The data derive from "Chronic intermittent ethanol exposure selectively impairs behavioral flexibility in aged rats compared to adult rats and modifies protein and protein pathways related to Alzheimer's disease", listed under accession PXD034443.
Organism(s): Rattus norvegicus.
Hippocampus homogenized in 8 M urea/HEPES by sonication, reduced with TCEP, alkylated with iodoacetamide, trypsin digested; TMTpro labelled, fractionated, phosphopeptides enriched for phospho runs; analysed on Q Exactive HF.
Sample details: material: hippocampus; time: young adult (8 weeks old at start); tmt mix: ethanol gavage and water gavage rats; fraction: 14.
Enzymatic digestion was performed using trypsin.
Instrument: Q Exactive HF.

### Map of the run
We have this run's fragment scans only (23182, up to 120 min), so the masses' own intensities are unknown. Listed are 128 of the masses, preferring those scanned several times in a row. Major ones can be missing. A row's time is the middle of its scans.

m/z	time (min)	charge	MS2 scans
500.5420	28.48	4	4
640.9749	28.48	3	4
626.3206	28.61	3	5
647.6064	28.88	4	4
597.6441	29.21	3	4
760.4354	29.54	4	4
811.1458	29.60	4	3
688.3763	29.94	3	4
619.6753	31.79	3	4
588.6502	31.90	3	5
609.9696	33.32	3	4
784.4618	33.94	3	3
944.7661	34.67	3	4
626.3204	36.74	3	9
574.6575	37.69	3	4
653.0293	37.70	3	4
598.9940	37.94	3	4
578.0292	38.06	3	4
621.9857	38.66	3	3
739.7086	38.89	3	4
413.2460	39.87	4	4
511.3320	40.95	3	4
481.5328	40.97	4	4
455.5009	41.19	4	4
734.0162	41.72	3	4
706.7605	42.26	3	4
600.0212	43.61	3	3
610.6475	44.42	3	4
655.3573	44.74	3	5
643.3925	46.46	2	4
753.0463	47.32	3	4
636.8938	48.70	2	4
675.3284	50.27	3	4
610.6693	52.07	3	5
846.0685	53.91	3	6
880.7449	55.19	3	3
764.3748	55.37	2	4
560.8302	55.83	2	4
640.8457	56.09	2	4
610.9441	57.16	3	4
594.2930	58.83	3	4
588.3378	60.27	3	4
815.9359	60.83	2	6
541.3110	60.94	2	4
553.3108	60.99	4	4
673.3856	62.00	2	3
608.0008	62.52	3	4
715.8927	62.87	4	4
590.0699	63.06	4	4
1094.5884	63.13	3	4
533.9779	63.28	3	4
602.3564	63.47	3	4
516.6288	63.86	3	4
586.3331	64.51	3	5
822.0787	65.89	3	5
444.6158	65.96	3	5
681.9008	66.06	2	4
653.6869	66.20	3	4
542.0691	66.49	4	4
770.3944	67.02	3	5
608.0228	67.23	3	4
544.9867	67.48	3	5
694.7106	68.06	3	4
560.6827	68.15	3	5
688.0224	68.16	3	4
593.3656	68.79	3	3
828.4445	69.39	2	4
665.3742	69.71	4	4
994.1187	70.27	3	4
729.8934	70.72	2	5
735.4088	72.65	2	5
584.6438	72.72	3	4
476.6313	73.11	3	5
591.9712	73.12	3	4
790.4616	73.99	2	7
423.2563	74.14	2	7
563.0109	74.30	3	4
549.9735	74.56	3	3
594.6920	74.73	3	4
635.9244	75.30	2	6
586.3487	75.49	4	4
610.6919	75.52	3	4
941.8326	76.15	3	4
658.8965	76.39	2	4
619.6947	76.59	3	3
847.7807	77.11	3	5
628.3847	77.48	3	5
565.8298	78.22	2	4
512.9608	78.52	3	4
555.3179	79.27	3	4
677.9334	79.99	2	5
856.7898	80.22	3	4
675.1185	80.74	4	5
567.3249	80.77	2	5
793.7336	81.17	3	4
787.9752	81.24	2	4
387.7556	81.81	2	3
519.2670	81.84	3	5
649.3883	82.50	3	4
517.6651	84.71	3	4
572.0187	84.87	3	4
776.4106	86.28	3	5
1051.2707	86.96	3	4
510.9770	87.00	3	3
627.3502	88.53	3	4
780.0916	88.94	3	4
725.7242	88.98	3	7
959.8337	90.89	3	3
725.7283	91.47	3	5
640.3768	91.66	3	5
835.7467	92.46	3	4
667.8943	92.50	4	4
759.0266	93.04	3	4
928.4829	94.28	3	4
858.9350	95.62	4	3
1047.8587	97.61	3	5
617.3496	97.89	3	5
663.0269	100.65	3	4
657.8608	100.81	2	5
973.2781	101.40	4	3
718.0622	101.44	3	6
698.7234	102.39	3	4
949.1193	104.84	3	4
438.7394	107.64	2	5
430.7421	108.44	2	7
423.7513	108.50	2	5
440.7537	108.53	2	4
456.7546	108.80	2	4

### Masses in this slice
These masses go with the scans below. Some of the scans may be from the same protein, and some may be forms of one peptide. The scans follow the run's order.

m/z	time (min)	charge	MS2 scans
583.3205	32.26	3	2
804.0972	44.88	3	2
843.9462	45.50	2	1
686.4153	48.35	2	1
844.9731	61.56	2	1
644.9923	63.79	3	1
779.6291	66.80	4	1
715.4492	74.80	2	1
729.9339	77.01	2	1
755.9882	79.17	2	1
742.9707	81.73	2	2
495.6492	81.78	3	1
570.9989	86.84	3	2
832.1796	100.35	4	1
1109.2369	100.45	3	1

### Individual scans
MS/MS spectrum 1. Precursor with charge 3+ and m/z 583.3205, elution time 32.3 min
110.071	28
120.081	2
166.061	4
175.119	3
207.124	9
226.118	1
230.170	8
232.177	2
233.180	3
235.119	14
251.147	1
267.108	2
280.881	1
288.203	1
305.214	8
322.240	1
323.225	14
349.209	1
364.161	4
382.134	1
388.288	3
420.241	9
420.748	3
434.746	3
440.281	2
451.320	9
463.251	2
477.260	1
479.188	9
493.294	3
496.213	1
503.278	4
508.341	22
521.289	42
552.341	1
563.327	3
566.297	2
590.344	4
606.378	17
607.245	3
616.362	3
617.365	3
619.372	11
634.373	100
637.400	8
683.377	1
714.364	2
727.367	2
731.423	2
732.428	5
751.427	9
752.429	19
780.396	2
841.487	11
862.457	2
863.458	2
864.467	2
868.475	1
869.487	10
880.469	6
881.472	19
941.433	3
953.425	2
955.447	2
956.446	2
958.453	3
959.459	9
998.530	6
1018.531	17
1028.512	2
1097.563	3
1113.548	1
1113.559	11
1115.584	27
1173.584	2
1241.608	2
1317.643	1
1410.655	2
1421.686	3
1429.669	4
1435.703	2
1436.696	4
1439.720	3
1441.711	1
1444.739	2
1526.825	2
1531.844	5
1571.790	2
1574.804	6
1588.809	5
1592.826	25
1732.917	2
ID: [TMTpro]-DTLPHEDQGK[TMTpro] - 99%
Source protein: Serine protease inhibitor A3K (Serpina3k, P05545)
Fragment assignments: imm. H = 110.071; int. PH-28 = 207.124; int. PH = 235.119; int. HE = 267.108; whole tag = 305.214; int. PHE = 364.161; int. HED = 382.134; b1 = 420.241; b5(2+) = 434.746; y1 = 451.320; int. PHED = 479.188; a2 = 493.294; b2-18 = 503.278; y2 = 508.341; b2 = 521.289; a3 = 606.378; int. PHEDQ = 607.245; b3-18 = 616.362; y3-17 = 619.372; b3 = 634.373; b4 = 731.423; y4 = 751.427; y5-18 = 862.457; y5-18 isotope = 863.458; y5 = 880.469; y7-17 = 1097.563

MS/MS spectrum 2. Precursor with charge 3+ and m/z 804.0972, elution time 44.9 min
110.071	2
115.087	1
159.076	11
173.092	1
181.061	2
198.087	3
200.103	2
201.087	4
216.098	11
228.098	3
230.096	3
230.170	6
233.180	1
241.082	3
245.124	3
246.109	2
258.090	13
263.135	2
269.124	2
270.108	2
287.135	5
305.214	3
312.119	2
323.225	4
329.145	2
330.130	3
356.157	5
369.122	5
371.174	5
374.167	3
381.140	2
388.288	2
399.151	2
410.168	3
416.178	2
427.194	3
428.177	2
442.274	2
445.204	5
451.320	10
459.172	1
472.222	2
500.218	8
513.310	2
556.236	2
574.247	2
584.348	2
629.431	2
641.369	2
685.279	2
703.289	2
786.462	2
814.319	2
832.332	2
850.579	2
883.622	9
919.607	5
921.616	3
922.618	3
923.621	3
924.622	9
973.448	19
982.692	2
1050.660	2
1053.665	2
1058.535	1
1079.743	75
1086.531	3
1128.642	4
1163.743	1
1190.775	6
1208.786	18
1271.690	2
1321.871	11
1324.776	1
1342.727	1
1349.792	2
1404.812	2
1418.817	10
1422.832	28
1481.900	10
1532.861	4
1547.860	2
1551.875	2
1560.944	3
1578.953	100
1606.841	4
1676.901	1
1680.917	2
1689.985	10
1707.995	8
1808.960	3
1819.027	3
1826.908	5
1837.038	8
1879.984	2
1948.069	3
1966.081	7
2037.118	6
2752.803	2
ID: SASQAEEEPC[Carbamidomethyl]LEPVK[TMTpro]K[TMTpro] - 99%
Source protein: Voltage-dependent L-type calcium channel subunit beta-2 (Cacnb2, Q8VGC3)
Fragment assignments: b2 = 159.076; int. AE-28 = 173.092; int. SQ-18 = 198.087; int. QA = 200.103; int. AE = 201.087; int. SQ = 216.098; b3-18 = 228.098; int. PC[Carbamidomethyl]-28 = 230.096; b3 = 246.109; int. PC[Carbamidomethyl] = 258.090; int. ASQ-18 = 269.124; int. ASQ = 287.135; whole tag = 305.214; int. AEE-18 = 312.119; int. QAE = 329.145; int. AEE = 330.130; b4-18 = 356.157; int. PC[Carbamidomethyl]L = 371.174; b4 = 374.167; int. SQAE = 416.178; b5-18 = 427.194; b5-17 = 428.177; b5 = 445.204; y1 = 451.320; int. AEEE = 459.172; int. EPC[Carbamidomethyl]L = 500.218; b6-18 = 556.236; b6 = 574.247; int. PVK[TMTpro] = 629.431; b7-18 = 685.279; b7 = 703.289; b8-18 = 814.319; b8 = 832.332; y2 = 883.622; y3 = 982.692; y4 = 1079.743; y5-18 = 1190.775; y5 = 1208.786; y6 = 1321.871; y7 = 1481.900; y8-18 = 1560.944; y8 = 1578.953; y9-18 = 1689.985; y9 = 1707.995; y10-18 = 1819.027; y10 = 1837.038; y11-18 = 1948.069; y11 = 1966.081; y12 = 2037.118

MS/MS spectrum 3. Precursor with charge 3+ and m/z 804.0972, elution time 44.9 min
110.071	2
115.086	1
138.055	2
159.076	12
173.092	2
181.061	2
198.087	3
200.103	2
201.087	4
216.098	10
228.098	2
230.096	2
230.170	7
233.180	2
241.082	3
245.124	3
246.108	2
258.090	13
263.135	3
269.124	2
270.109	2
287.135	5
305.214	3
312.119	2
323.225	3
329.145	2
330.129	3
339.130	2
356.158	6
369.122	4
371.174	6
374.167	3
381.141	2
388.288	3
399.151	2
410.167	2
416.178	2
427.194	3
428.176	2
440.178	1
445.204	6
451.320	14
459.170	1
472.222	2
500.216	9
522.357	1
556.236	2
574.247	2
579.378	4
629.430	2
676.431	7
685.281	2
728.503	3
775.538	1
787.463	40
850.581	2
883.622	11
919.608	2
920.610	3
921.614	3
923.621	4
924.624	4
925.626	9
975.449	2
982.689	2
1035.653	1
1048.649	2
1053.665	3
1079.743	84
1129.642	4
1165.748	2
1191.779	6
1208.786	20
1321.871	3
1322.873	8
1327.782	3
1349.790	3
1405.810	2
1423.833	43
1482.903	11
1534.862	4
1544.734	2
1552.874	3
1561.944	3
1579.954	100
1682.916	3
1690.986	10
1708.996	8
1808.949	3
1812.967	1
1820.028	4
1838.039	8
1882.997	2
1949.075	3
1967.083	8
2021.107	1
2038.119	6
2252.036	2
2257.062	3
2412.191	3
Same precursor as scan 2 and at about the same time. Shared peaks include scan 2's b5, b6, y1, y2, y3, y4, y5 and y6.
ID: SASQAEEEPC[Carbamidomethyl]LEPVK[TMTpro]K[TMTpro] - 99%
Source protein: Voltage-dependent L-type calcium channel subunit beta-2 (Cacnb2, Q8VGC3)
Fragment assignments: b2 = 159.076; b3-18 = 228.098; b3 = 246.108; int. ASQ-18 = 269.124; int. ASQ = 287.135; whole tag = 305.214; int. AEE-18 = 312.119; int. QAE = 329.145; int. AEE = 330.129; b4-18 = 356.158; int. PC[Carbamidomethyl]L = 371.174; b4 = 374.167; int. SQAE = 416.178; b5-18 = 427.194; b5-17 = 428.176; b5 = 445.204; y1 = 451.320; int. AEEE = 459.170; int. EPC[Carbamidomethyl]L = 500.216; b6-18 = 556.236; b6 = 574.247; int. PVK[TMTpro] = 629.430; b7-18 = 685.281; y2 = 883.622; y3 = 982.689; y4 = 1079.743; y5 = 1208.786; y6 = 1321.871

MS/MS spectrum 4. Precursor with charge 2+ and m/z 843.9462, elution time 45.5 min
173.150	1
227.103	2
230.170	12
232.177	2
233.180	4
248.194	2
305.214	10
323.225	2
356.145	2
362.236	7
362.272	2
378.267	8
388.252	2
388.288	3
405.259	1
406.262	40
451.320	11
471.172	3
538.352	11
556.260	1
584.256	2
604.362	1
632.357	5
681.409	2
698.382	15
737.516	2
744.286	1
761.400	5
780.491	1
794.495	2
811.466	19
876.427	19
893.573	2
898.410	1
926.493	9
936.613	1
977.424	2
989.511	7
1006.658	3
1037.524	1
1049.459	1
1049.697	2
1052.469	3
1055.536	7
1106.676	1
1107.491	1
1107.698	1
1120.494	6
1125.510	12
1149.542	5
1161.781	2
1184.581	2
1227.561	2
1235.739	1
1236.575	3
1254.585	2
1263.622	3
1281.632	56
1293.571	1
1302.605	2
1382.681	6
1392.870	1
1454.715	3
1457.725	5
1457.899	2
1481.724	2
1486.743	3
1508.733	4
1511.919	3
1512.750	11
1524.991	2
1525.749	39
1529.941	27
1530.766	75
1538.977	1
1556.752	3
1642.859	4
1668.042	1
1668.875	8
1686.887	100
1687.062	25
ID: [TMTpro]-TPEEDLC[Carbamidomethyl]SK[TMTpro] - 99%
Source protein: Large ribosomal subunit protein bL28m (Mrpl28, A0A8I6AFT9)
Fragment assignments: whole tag = 305.214; int. PEE = 356.145; a1 = 378.267; b1 = 406.262; y1 = 451.320; int. PEED = 471.172; y2 = 538.352; int. PEEDL = 584.256; a3 = 604.362; b3 = 632.357; y3 = 698.382; int. PEEDLC[Carbamidomethyl] = 744.286; b4 = 761.400; y4 = 811.466; b5 = 876.427; y5 = 926.493; b6 = 989.511; y6-18 = 1037.524; y6 = 1055.536; b7 = 1149.542; y7 = 1184.581; b8 = 1236.575; y8-18 = 1263.622; y8 = 1281.632; prec = 1686.887

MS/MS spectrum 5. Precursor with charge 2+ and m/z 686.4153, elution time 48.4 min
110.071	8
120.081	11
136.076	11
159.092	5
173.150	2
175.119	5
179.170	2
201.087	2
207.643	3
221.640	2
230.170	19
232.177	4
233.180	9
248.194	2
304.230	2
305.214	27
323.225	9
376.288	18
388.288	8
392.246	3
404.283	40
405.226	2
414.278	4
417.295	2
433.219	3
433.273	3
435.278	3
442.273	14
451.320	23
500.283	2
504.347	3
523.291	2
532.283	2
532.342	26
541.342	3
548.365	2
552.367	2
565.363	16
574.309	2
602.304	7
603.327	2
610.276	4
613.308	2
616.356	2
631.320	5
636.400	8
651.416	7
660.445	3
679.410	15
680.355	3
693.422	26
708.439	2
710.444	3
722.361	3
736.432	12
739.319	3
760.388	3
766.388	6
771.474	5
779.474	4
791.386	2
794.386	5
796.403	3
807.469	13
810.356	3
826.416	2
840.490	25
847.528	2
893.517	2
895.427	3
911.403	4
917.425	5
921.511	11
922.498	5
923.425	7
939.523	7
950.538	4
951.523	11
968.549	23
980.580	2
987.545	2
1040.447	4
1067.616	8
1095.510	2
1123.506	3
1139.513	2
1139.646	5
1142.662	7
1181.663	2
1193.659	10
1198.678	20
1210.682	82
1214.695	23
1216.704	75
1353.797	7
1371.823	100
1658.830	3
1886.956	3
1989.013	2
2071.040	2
ID: [TMTpro]-VQFGANK[TMTpro] - 99%
Source protein: Ubiquitin conjugating enzyme E2 Q2 (Ube2q2, D4A1G2)
Fragment assignments: imm. F = 120.081; whole tag = 305.214; a1 = 376.288; b1 = 404.283; y1 = 451.320; a2 = 504.347; b2 = 532.342; y2 = 565.363; y3 = 636.400; a3 = 651.416; b3 = 679.410; y4 = 693.422; a4 = 708.439; b4 = 736.432; a5 = 779.474; b5 = 807.469; y5 = 840.490; a6 = 893.517; b6 = 921.511; y6-17 = 951.523; y6 = 968.549; prec = 1371.823

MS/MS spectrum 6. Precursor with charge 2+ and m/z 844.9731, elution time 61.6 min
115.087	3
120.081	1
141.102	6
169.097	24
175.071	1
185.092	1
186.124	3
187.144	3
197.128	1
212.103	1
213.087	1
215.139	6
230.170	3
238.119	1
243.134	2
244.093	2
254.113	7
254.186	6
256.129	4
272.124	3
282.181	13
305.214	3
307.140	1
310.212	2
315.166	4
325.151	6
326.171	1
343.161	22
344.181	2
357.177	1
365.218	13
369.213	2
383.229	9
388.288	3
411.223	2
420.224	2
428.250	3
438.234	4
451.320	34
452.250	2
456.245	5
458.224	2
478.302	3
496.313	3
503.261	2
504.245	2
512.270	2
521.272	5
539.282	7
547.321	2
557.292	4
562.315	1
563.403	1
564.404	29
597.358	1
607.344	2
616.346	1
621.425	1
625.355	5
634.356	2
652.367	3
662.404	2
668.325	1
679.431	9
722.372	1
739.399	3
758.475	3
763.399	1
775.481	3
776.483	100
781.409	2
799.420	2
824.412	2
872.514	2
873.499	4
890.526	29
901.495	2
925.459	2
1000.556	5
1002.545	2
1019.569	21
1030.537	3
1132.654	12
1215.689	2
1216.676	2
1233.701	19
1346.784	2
ID: SSPAITLENPDIK[TMTpro] - 99%
Source protein: NADH-cytochrome b5 reductase 3 (Cyb5r3, P20070)
Fragment assignments: int. PA-28 = 141.102; int. PA = 169.097; b2 = 175.071; int. SP = 185.092; int. IT-28 = 187.144; int. IT-18 = 197.128; int. NP = 212.103; int. PD = 213.087; int. IT = 215.139; int. SPA-18 = 238.119; int. LE = 243.134; int. EN = 244.093; b3-18 = 254.113; int. SPA = 256.129; b3 = 272.124; int. PAI = 282.181; whole tag = 305.214; a4 = 315.166; b4-18 = 325.151; int. PDI = 326.171; b4 = 343.161; int. TLE = 344.181; int. LEN = 357.177; int. SPAI = 369.213; int. PAIT = 383.229; a5 = 428.250; b5-18 = 438.234; y1 = 451.320; b5 = 456.245; int. TLEN = 458.224; int. PAITL = 496.313; b6-18 = 539.282; b6 = 557.292; y2 = 564.404; int. PAITLE = 625.355; b7-18 = 652.367; y3-17 = 662.404; y3 = 679.431; y4-18 = 758.475; y4 = 776.483; b8-18 = 781.409; b8 = 799.420; y5-18 = 872.514; y5-17 = 873.499; y5 = 890.526; y6-17 = 1002.545; y6 = 1019.569; y7 = 1132.654; y8-18 = 1215.689; y8-17 = 1216.676; y8 = 1233.701; y9 = 1346.784

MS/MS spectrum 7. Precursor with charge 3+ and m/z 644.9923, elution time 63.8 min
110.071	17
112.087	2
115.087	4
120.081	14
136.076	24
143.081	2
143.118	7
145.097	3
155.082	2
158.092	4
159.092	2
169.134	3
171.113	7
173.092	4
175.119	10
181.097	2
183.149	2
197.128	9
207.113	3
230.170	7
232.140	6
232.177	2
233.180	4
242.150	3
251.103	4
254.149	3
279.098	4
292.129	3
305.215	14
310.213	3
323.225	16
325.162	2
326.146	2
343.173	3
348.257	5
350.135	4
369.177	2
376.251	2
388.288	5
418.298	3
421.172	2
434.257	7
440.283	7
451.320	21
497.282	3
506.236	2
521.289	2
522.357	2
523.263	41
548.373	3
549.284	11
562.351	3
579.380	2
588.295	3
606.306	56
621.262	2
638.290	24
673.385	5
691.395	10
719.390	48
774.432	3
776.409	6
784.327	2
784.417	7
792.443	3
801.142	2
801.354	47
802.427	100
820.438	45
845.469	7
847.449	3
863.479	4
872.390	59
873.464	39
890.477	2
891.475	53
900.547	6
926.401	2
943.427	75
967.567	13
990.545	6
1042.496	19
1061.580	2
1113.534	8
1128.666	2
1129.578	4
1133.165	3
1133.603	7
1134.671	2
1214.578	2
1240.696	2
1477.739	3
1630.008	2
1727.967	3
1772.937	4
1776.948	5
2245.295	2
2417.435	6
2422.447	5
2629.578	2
ID: [TMTpro]-EDGLTAVAAYDYQGR - 99%
Source protein: Plexin-A1 (Plxna1, A0A8I6AGW9)
Fragment assignments: imm. R-17 = 112.087; int. AA-28 = 115.087; imm. Y = 136.076; int. AA = 143.081; int. GL-28 = 143.118; int. TA-28 = 145.097; int. TA-18 = 155.082; y1-17 = 158.092; int. GL = 171.113; int. TA = 173.092; y1 = 175.119; y2 = 232.140; int. AVA = 242.150; int. YD-28 = 251.103; int. YD = 279.098; int. YQ = 292.129; whole tag = 305.215; y3-17 = 343.173; int. AYD = 350.135; int. AAYD = 421.172; b1 = 434.257; y4-17 = 506.236; a2 = 521.289; y4 = 523.263; b2 = 549.284; b3-18 = 588.295; b3 = 606.306; y5-17 = 621.262; y5 = 638.290; a4 = 691.395; b4 = 719.390; y6-17 = 784.327; a5 = 792.443; y6 = 801.354; b5-18 = 802.427; b5 = 820.438; a6 = 863.479; y7 = 872.390; b6-18 = 873.464; b6 = 891.475; y8-17 = 926.401; y8 = 943.427; b7 = 990.545; y9 = 1042.496; b8 = 1061.580; y10 = 1113.534; y11 = 1214.578

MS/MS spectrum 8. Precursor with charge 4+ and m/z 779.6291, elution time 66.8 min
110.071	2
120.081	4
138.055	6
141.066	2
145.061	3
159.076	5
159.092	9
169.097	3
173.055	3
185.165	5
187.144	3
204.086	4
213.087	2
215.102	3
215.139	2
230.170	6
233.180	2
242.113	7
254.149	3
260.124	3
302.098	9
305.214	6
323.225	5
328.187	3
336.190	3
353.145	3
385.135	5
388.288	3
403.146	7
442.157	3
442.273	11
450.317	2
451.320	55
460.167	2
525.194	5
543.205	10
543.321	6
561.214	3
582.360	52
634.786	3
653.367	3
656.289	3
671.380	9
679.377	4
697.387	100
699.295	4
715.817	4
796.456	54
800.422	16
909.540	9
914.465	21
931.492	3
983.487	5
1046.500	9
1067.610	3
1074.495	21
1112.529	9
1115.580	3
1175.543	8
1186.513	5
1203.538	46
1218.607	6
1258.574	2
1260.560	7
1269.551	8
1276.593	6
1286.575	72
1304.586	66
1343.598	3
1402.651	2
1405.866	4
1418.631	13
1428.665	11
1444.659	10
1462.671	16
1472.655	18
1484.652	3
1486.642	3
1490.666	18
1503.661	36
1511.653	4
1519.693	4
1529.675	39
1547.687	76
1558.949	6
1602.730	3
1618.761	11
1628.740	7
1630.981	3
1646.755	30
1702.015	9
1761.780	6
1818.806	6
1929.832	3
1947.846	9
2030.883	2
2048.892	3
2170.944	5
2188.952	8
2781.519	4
ID: [TMTpro]-HTQENC[Carbamidomethyl]ETWGVN[Deamidated]GETGTLVDMK[TMTpro] - 98%
Source protein: T-complex protein 1 subunit gamma (Cct3, Q6P502)
Fragment assignments: imm. H = 110.071; int. TG-18 = 141.066; int. N[Deamidated]G-28 = 145.061; int. TG = 159.076; imm. W = 159.092; int. N[Deamidated]G = 173.055; int. TL-28 = 187.144; int. VN[Deamidated] = 215.102; int. TL = 215.139; int. TGT-18 = 242.113; int. TGT = 260.124; int. N[Deamidated]GE = 302.098; whole tag = 305.214; int. LVD = 328.187; b3(2+) = 336.190; int. N[Deamidated]GET = 403.146; b1 = 442.273; y1 = 451.320; b2 = 543.321; y2 = 582.360; b3-18 = 653.367; b3 = 671.380; y3-18 = 679.377; y3 = 697.387; y4 = 796.456; b4 = 800.422; y5 = 909.540; b5 = 914.465; a6 = 1046.500; y7 = 1067.610; b6 = 1074.495; a7 = 1175.543; b7-17 = 1186.513; b7 = 1203.538; b20-18(2+) = 1258.574; a8 = 1276.593; b8-18 = 1286.575; b8 = 1304.586; a9 = 1462.671; b9-18 = 1472.655; b9 = 1490.666; a10 = 1519.693; b10-18 = 1529.675; b10 = 1547.687; a11 = 1618.761; b11-18 = 1628.740; b11 = 1646.755; b12 = 1761.780; b13 = 1818.806; b14-18 = 1929.832; b14 = 1947.846; b15-18 = 2030.883; b15 = 2048.892; b17-18 = 2188.952

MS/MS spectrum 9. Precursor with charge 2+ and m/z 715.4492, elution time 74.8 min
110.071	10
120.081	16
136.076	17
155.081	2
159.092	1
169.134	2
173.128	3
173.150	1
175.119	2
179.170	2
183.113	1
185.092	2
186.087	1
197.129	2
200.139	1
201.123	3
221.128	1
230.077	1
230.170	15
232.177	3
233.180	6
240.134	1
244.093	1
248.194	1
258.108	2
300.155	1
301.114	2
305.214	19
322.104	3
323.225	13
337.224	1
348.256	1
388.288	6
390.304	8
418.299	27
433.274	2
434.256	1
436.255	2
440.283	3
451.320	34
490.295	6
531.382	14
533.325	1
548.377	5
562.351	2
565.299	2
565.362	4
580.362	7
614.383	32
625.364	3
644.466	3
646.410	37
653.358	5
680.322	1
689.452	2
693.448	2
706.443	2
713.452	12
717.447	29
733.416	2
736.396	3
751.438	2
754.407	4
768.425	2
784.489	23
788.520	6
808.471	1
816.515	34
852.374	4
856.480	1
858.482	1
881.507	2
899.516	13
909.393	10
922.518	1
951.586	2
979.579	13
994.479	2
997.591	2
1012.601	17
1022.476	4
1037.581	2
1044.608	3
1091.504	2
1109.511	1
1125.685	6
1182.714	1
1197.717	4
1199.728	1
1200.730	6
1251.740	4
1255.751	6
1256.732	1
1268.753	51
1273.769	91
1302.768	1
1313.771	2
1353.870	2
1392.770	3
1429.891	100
ID: [TMTpro]-LLDAVYK[TMTpro] - 60%; or [TMTpro]-ILDAVYK[TMTpro] - 40%
Source protein: Plexin-A1 (Plxna1, A0A8I6AGW9)
Fragment assignments (top candidate): imm. Y = 136.076; int. LDA = 300.155; whole tag = 305.214; a1 = 390.304; b1 = 418.299; y1 = 451.320; b2 = 531.382; y2 = 614.383; b3 = 646.410; a4 = 689.452; prec-18(2+) = 706.443; y3 = 713.452; b4 = 717.447; y4 = 784.489; a5 = 788.520; b5 = 816.515; y5-18 = 881.507; y5 = 899.516; a6 = 951.586; b6 = 979.579; y6 = 1012.601; prec = 1429.891

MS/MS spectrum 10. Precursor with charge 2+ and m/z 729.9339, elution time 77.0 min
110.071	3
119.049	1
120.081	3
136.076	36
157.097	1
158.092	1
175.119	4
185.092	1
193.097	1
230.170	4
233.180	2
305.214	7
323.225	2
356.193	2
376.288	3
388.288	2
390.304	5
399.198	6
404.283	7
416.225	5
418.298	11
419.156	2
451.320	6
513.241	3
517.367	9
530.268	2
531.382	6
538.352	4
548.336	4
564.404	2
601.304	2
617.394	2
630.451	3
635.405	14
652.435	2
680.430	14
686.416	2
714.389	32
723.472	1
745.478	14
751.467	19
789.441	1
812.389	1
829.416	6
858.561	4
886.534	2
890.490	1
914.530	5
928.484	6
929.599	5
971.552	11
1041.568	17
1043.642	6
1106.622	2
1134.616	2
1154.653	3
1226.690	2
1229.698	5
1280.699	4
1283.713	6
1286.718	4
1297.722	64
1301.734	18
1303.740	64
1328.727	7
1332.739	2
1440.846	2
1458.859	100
ID: [TMTpro]-ILVDLANPSGR - 99%
Source protein: Plexin-A1 (Plxna1, A0A8I6AGW9)
Fragment assignments: y1-17 = 158.092; y1 = 175.119; whole tag = 305.214; a1 = 390.304; y4-17 = 399.198; y4 = 416.225; b1 = 418.298; y5-17 = 513.241; y5 = 530.268; b2 = 531.382; y6 = 601.304; b3 = 630.451; y7 = 714.389; b4 = 745.478; y8-17 = 812.389; y8 = 829.416; b5 = 858.561; y9 = 928.484; b6 = 929.599; y10 = 1041.568; b7 = 1043.642; prec = 1458.859

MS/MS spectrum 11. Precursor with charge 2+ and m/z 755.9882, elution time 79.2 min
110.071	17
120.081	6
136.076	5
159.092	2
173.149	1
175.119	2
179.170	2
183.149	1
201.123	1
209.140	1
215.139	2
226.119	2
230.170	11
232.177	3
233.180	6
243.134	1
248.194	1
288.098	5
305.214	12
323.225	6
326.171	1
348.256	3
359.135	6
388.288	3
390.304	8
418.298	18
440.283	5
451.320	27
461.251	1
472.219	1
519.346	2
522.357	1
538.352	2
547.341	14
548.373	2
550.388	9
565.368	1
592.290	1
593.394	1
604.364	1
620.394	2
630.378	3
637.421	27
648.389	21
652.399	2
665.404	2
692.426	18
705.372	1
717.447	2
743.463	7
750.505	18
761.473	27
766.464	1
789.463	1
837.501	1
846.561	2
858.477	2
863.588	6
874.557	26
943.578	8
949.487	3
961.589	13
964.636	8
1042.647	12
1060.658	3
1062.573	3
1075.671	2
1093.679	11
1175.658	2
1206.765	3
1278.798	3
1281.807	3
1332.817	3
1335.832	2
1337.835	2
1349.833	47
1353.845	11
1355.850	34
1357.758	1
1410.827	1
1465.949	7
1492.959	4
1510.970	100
ID: [TMTpro]-IETIISVK[TMTpro] - 99%
Source protein: Tetraspanin-2 (Tspan2, Q9JJW1)
Fragment assignments: int. IS = 201.123; int. TI = 215.139; whole tag = 305.214; a1 = 390.304; b1 = 418.298; y1 = 451.320; a2 = 519.346; b2 = 547.341; y2 = 550.388; a3 = 620.394; b3-18 = 630.378; y3 = 637.421; b3 = 648.389; b4-18 = 743.463; y4 = 750.505; b4 = 761.473; y5-17 = 846.561; y5 = 863.588; b5 = 874.557; b6-18 = 943.578; b6 = 961.589; y6 = 964.636; b7-18 = 1042.647; b7 = 1060.658; y7-18 = 1075.671; y7 = 1093.679; prec = 1510.970

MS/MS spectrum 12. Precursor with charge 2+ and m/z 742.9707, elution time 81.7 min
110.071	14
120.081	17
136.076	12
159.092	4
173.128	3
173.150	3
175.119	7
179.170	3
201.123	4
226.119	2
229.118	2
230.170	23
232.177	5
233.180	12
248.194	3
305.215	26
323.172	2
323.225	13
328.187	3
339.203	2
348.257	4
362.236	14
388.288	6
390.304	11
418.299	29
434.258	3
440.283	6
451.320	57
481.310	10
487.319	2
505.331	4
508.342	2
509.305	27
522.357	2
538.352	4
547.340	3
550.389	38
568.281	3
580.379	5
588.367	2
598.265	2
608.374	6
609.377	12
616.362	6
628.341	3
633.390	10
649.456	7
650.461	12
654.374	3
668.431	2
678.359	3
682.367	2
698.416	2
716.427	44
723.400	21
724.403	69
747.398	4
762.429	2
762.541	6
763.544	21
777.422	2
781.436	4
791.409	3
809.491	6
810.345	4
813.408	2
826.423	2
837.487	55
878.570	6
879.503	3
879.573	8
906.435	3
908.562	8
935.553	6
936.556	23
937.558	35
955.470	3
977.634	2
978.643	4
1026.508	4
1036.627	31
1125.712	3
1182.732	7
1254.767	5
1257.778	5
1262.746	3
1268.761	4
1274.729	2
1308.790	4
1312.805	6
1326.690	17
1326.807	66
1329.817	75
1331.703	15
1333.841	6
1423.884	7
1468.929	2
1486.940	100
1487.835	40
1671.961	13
ID: [TMTpro]-GFVDLVVK[TMTpro] - 99%
Source protein: NADH-cytochrome b5 reductase 3 (Cyb5r3, P20070)
Fragment assignments: imm. F = 120.081; whole tag = 305.215; b1 = 362.236; y1 = 451.320; a2 = 481.310; b2 = 509.305; y2 = 550.389; a3 = 580.379; b3 = 608.374; y3 = 649.456; b4 = 723.400; y4 = 762.541; b6 = 935.553

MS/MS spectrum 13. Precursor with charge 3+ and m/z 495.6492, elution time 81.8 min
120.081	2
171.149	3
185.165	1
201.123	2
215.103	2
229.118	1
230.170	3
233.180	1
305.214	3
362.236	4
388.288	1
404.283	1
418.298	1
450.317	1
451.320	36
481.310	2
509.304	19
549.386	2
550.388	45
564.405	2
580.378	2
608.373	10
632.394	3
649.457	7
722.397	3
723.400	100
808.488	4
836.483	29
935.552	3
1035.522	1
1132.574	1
Same neutral mass as scan 12, in a different charge state and at about the same time. The peaks in common include scan 12's b1, b2, b3, b4, b6, y1, y2 and y3.
ID: [TMTpro]-GFVDLVVK[TMTpro] - 99%
Source protein: NADH-cytochrome b5 reductase 3 (Cyb5r3, P20070)
Fragment assignments: imm. F = 120.081; int. DL-28 = 201.123; int. VD = 215.103; int. DL = 229.118; whole tag = 305.214; b1 = 362.236; y1 = 451.320; a2 = 481.310; b2 = 509.304; y2 = 550.388; a3 = 580.378; b3 = 608.373; y3 = 649.457; b4 = 723.400; a5 = 808.488; b5 = 836.483; b6 = 935.552

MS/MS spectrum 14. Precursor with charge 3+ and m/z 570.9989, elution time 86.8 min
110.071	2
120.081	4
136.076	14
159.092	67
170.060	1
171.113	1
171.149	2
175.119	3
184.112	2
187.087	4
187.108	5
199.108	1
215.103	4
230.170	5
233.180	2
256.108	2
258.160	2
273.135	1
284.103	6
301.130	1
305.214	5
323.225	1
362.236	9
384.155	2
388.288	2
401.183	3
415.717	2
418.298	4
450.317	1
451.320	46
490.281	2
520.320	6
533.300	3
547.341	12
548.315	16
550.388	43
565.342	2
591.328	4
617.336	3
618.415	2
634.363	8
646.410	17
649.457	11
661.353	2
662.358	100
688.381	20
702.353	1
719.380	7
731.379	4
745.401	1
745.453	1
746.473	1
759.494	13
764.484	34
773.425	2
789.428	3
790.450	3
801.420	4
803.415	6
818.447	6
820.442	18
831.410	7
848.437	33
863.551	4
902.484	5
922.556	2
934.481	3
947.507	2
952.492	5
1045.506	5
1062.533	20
ID: [TMTpro]-GWNWVDVVK[TMTpro] - 99%
Source protein: RWD domain-containing protein 4 (Rwdd4, Q569B7)
Fragment assignments: imm. W = 159.092; int. VD-28 = 187.108; int. VD = 215.103; int. WN-28 = 273.135; int. WN = 301.130; whole tag = 305.214; b1 = 362.236; int. WVD = 401.183; y1 = 451.320; a2 = 520.320; b2 = 548.315; y2 = 550.388; a3 = 634.363; y3 = 649.457; b3 = 662.358; y4-18 = 746.473; y4 = 764.484; a4 = 820.442; b4-17 = 831.410; b4 = 848.437; y5 = 863.551; b5 = 947.507; b6-17 = 1045.506; b6 = 1062.533

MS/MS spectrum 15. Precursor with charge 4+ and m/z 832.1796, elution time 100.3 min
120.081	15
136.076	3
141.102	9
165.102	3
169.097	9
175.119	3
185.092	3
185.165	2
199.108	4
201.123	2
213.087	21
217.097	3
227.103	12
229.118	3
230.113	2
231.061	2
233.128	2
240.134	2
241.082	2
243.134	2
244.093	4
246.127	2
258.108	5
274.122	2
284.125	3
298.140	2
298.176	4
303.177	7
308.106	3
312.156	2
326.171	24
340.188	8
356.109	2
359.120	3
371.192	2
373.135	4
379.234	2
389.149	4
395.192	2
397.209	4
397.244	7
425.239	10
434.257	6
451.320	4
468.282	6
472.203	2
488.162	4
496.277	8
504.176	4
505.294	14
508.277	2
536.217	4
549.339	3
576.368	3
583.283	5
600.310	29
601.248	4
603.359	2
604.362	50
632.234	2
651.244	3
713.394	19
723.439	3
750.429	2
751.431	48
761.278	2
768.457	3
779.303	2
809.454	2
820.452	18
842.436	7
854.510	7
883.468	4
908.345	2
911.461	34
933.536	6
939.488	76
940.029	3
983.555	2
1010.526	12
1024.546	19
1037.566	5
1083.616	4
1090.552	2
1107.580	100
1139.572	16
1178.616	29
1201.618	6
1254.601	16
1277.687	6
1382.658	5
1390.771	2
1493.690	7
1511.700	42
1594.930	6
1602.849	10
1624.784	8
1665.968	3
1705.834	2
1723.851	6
ID: [TMTpro]-EAVFC[Carbamidomethyl]LDDQELVPDLVAPAPELPAEQR - 99%
Source protein: Conserved oligomeric Golgi complex subunit 8 (Cog8, A6IYY8)
Fragment assignments: imm. F = 120.081; int. AP-28 = 141.102; int. AP = 169.097; y1 = 175.119; int. PD-28 = 185.092; int. PE-28 = 199.108; int. LD-28 = 201.123; int. PD = 213.087; int. PE = 227.103; int. LD = 229.118; int. QE-28 = 230.113; int. DD = 231.061; int. APA = 240.134; int. EL = 243.134; int. DQ = 244.093; int. C[Carbamidomethyl]L-28 = 246.127; int. QE = 258.108; int. C[Carbamidomethyl]L = 274.122; int. APE = 298.140; y2 = 303.177; int. FC[Carbamidomethyl] = 308.106; int. VPD = 312.156; int. PDL = 326.171; int. PEL = 340.188; int. DDQ = 359.120; int. QEL = 371.192; int. DQE = 373.135; int. C[Carbamidomethyl]LD = 389.149; int. PAPE = 395.192; int. LVPD = 425.239; b1 = 434.257; int. LDDQ = 472.203; int. DDQE = 488.162; int. PDLVA = 496.277; int. C[Carbamidomethyl]LDD = 504.176; b2 = 505.294; int. PAPEL = 508.277; int. FC[Carbamidomethyl]LD = 536.217; a3 = 576.368; y5-17 = 583.283; y5 = 600.310; b3 = 604.362; y6 = 713.394; a4 = 723.439; b4 = 751.431; y7 = 842.436; a5 = 883.468; b5 = 911.461; y8 = 939.488; y9 = 1010.526; b6 = 1024.546; y10-17 = 1090.552; y10 = 1107.580; b7 = 1139.572; y11 = 1178.616; b8 = 1254.601; y12 = 1277.687; b9 = 1382.658; y13 = 1390.771; b10-18 = 1493.690; b10 = 1511.700; y15 = 1602.849; b11 = 1624.784; b12-18 = 1705.834; b12 = 1723.851

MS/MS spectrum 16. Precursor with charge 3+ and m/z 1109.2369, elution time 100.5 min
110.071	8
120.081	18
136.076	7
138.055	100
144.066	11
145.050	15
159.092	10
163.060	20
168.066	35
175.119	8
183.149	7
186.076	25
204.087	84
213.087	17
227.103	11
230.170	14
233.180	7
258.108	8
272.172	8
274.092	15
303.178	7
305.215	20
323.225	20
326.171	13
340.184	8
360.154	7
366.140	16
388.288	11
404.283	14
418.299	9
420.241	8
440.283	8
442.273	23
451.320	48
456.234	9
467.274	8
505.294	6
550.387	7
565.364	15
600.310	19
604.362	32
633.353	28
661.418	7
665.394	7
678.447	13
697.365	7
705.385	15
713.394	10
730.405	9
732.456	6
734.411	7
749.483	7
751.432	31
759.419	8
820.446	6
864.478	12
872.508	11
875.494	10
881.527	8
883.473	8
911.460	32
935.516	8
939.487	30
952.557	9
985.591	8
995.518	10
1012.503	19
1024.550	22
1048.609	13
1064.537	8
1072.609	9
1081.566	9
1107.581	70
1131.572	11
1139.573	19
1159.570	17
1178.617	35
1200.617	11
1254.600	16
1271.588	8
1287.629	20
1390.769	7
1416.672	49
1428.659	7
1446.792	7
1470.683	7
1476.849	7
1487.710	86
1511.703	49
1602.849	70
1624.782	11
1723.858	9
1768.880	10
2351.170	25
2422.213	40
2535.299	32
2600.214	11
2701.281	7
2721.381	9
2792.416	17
Same neutral mass as scan 15, in a different charge state and at about the same time. Shared peaks include that scan's y2, y5, y6, y8, y10, y11, y13 and y15.
ID: [TMTpro]-EAVFC[Carbamidomethyl]LDDQELVPDLVAPAPELPAEQR - 99%
Source protein: Conserved oligomeric Golgi complex subunit 8 (Cog8, A6IYY8)
Fragment assignments: imm. F = 120.081; y1 = 175.119; y2 = 303.178; whole tag = 305.215; int. PDL = 326.171; int. PEL = 340.184; b2 = 505.294; y5 = 600.310; b3 = 604.362; y6 = 713.394; b4 = 751.432; a5 = 883.473; b5 = 911.460; y8 = 939.487; b6 = 1024.550; y10 = 1107.581; b7 = 1139.573; y11 = 1178.617; b8 = 1254.600; y13 = 1390.769; b10 = 1511.703; y15 = 1602.849; b11 = 1624.782; b12 = 1723.858

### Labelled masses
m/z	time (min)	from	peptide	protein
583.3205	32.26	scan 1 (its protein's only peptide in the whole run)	[TMTpro]-DTLPHEDQGK[TMTpro]	Serpina3k (rests on one peptide)
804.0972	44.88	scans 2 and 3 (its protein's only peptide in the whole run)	SASQAEEEPC[Carbamidomethyl]LEPVK[TMTpro]K[TMTpro]	Cacnb2 (rests on one peptide)
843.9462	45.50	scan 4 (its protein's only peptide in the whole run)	[TMTpro]-TPEEDLC[Carbamidomethyl]SK[TMTpro]	Mrpl28 (rests on one peptide)
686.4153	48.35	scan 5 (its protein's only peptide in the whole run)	[TMTpro]-VQFGANK[TMTpro]	Ube2q2 (rests on one peptide)
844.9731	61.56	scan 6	SSPAITLENPDIK[TMTpro]	Cyb5r3
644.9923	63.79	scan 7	[TMTpro]-EDGLTAVAAYDYQGR	Plxna1
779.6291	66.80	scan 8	[TMTpro]-HTQENC[Carbamidomethyl]ETWGVN[Deamidated]GETGTLVDMK[TMTpro]	Cct3
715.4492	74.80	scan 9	[TMTpro]-LLDAVYK[TMTpro] (I or L uncertain)	Plxna1
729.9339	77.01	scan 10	[TMTpro]-ILVDLANPSGR	Plxna1
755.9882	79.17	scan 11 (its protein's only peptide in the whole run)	[TMTpro]-IETIISVK[TMTpro]	Tspan2 (rests on one peptide)
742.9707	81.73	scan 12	[TMTpro]-GFVDLVVK[TMTpro]	Cyb5r3
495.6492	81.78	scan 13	[TMTpro]-GFVDLVVK[TMTpro]	Cyb5r3
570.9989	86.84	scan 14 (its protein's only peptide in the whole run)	[TMTpro]-GWNWVDVVK[TMTpro]	Rwdd4 (rests on one peptide)
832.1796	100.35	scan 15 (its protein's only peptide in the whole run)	[TMTpro]-EAVFC[Carbamidomethyl]LDDQELVPDLVAPAPELPAEQR	Cog8 (rests on one peptide)
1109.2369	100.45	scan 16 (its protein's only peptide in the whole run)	[TMTpro]-EAVFC[Carbamidomethyl]LDDQELVPDLVAPAPELPAEQR	Cog8 (rests on one peptide)

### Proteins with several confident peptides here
- Scans 6, 12 and 13: 2 peptides of NADH-cytochrome b5 reductase 3 (Cyb5r3, P20070). These scans cover residues 30-42 and 104-111 of its 301 residues.
- Scans 7, 9 and 10: 3 peptides of Plexin-A1 (Plxna1, A0A8I6AGW9). These scans cover residues 530-544, 559-569 and 1634-1640 of its 1995 residues.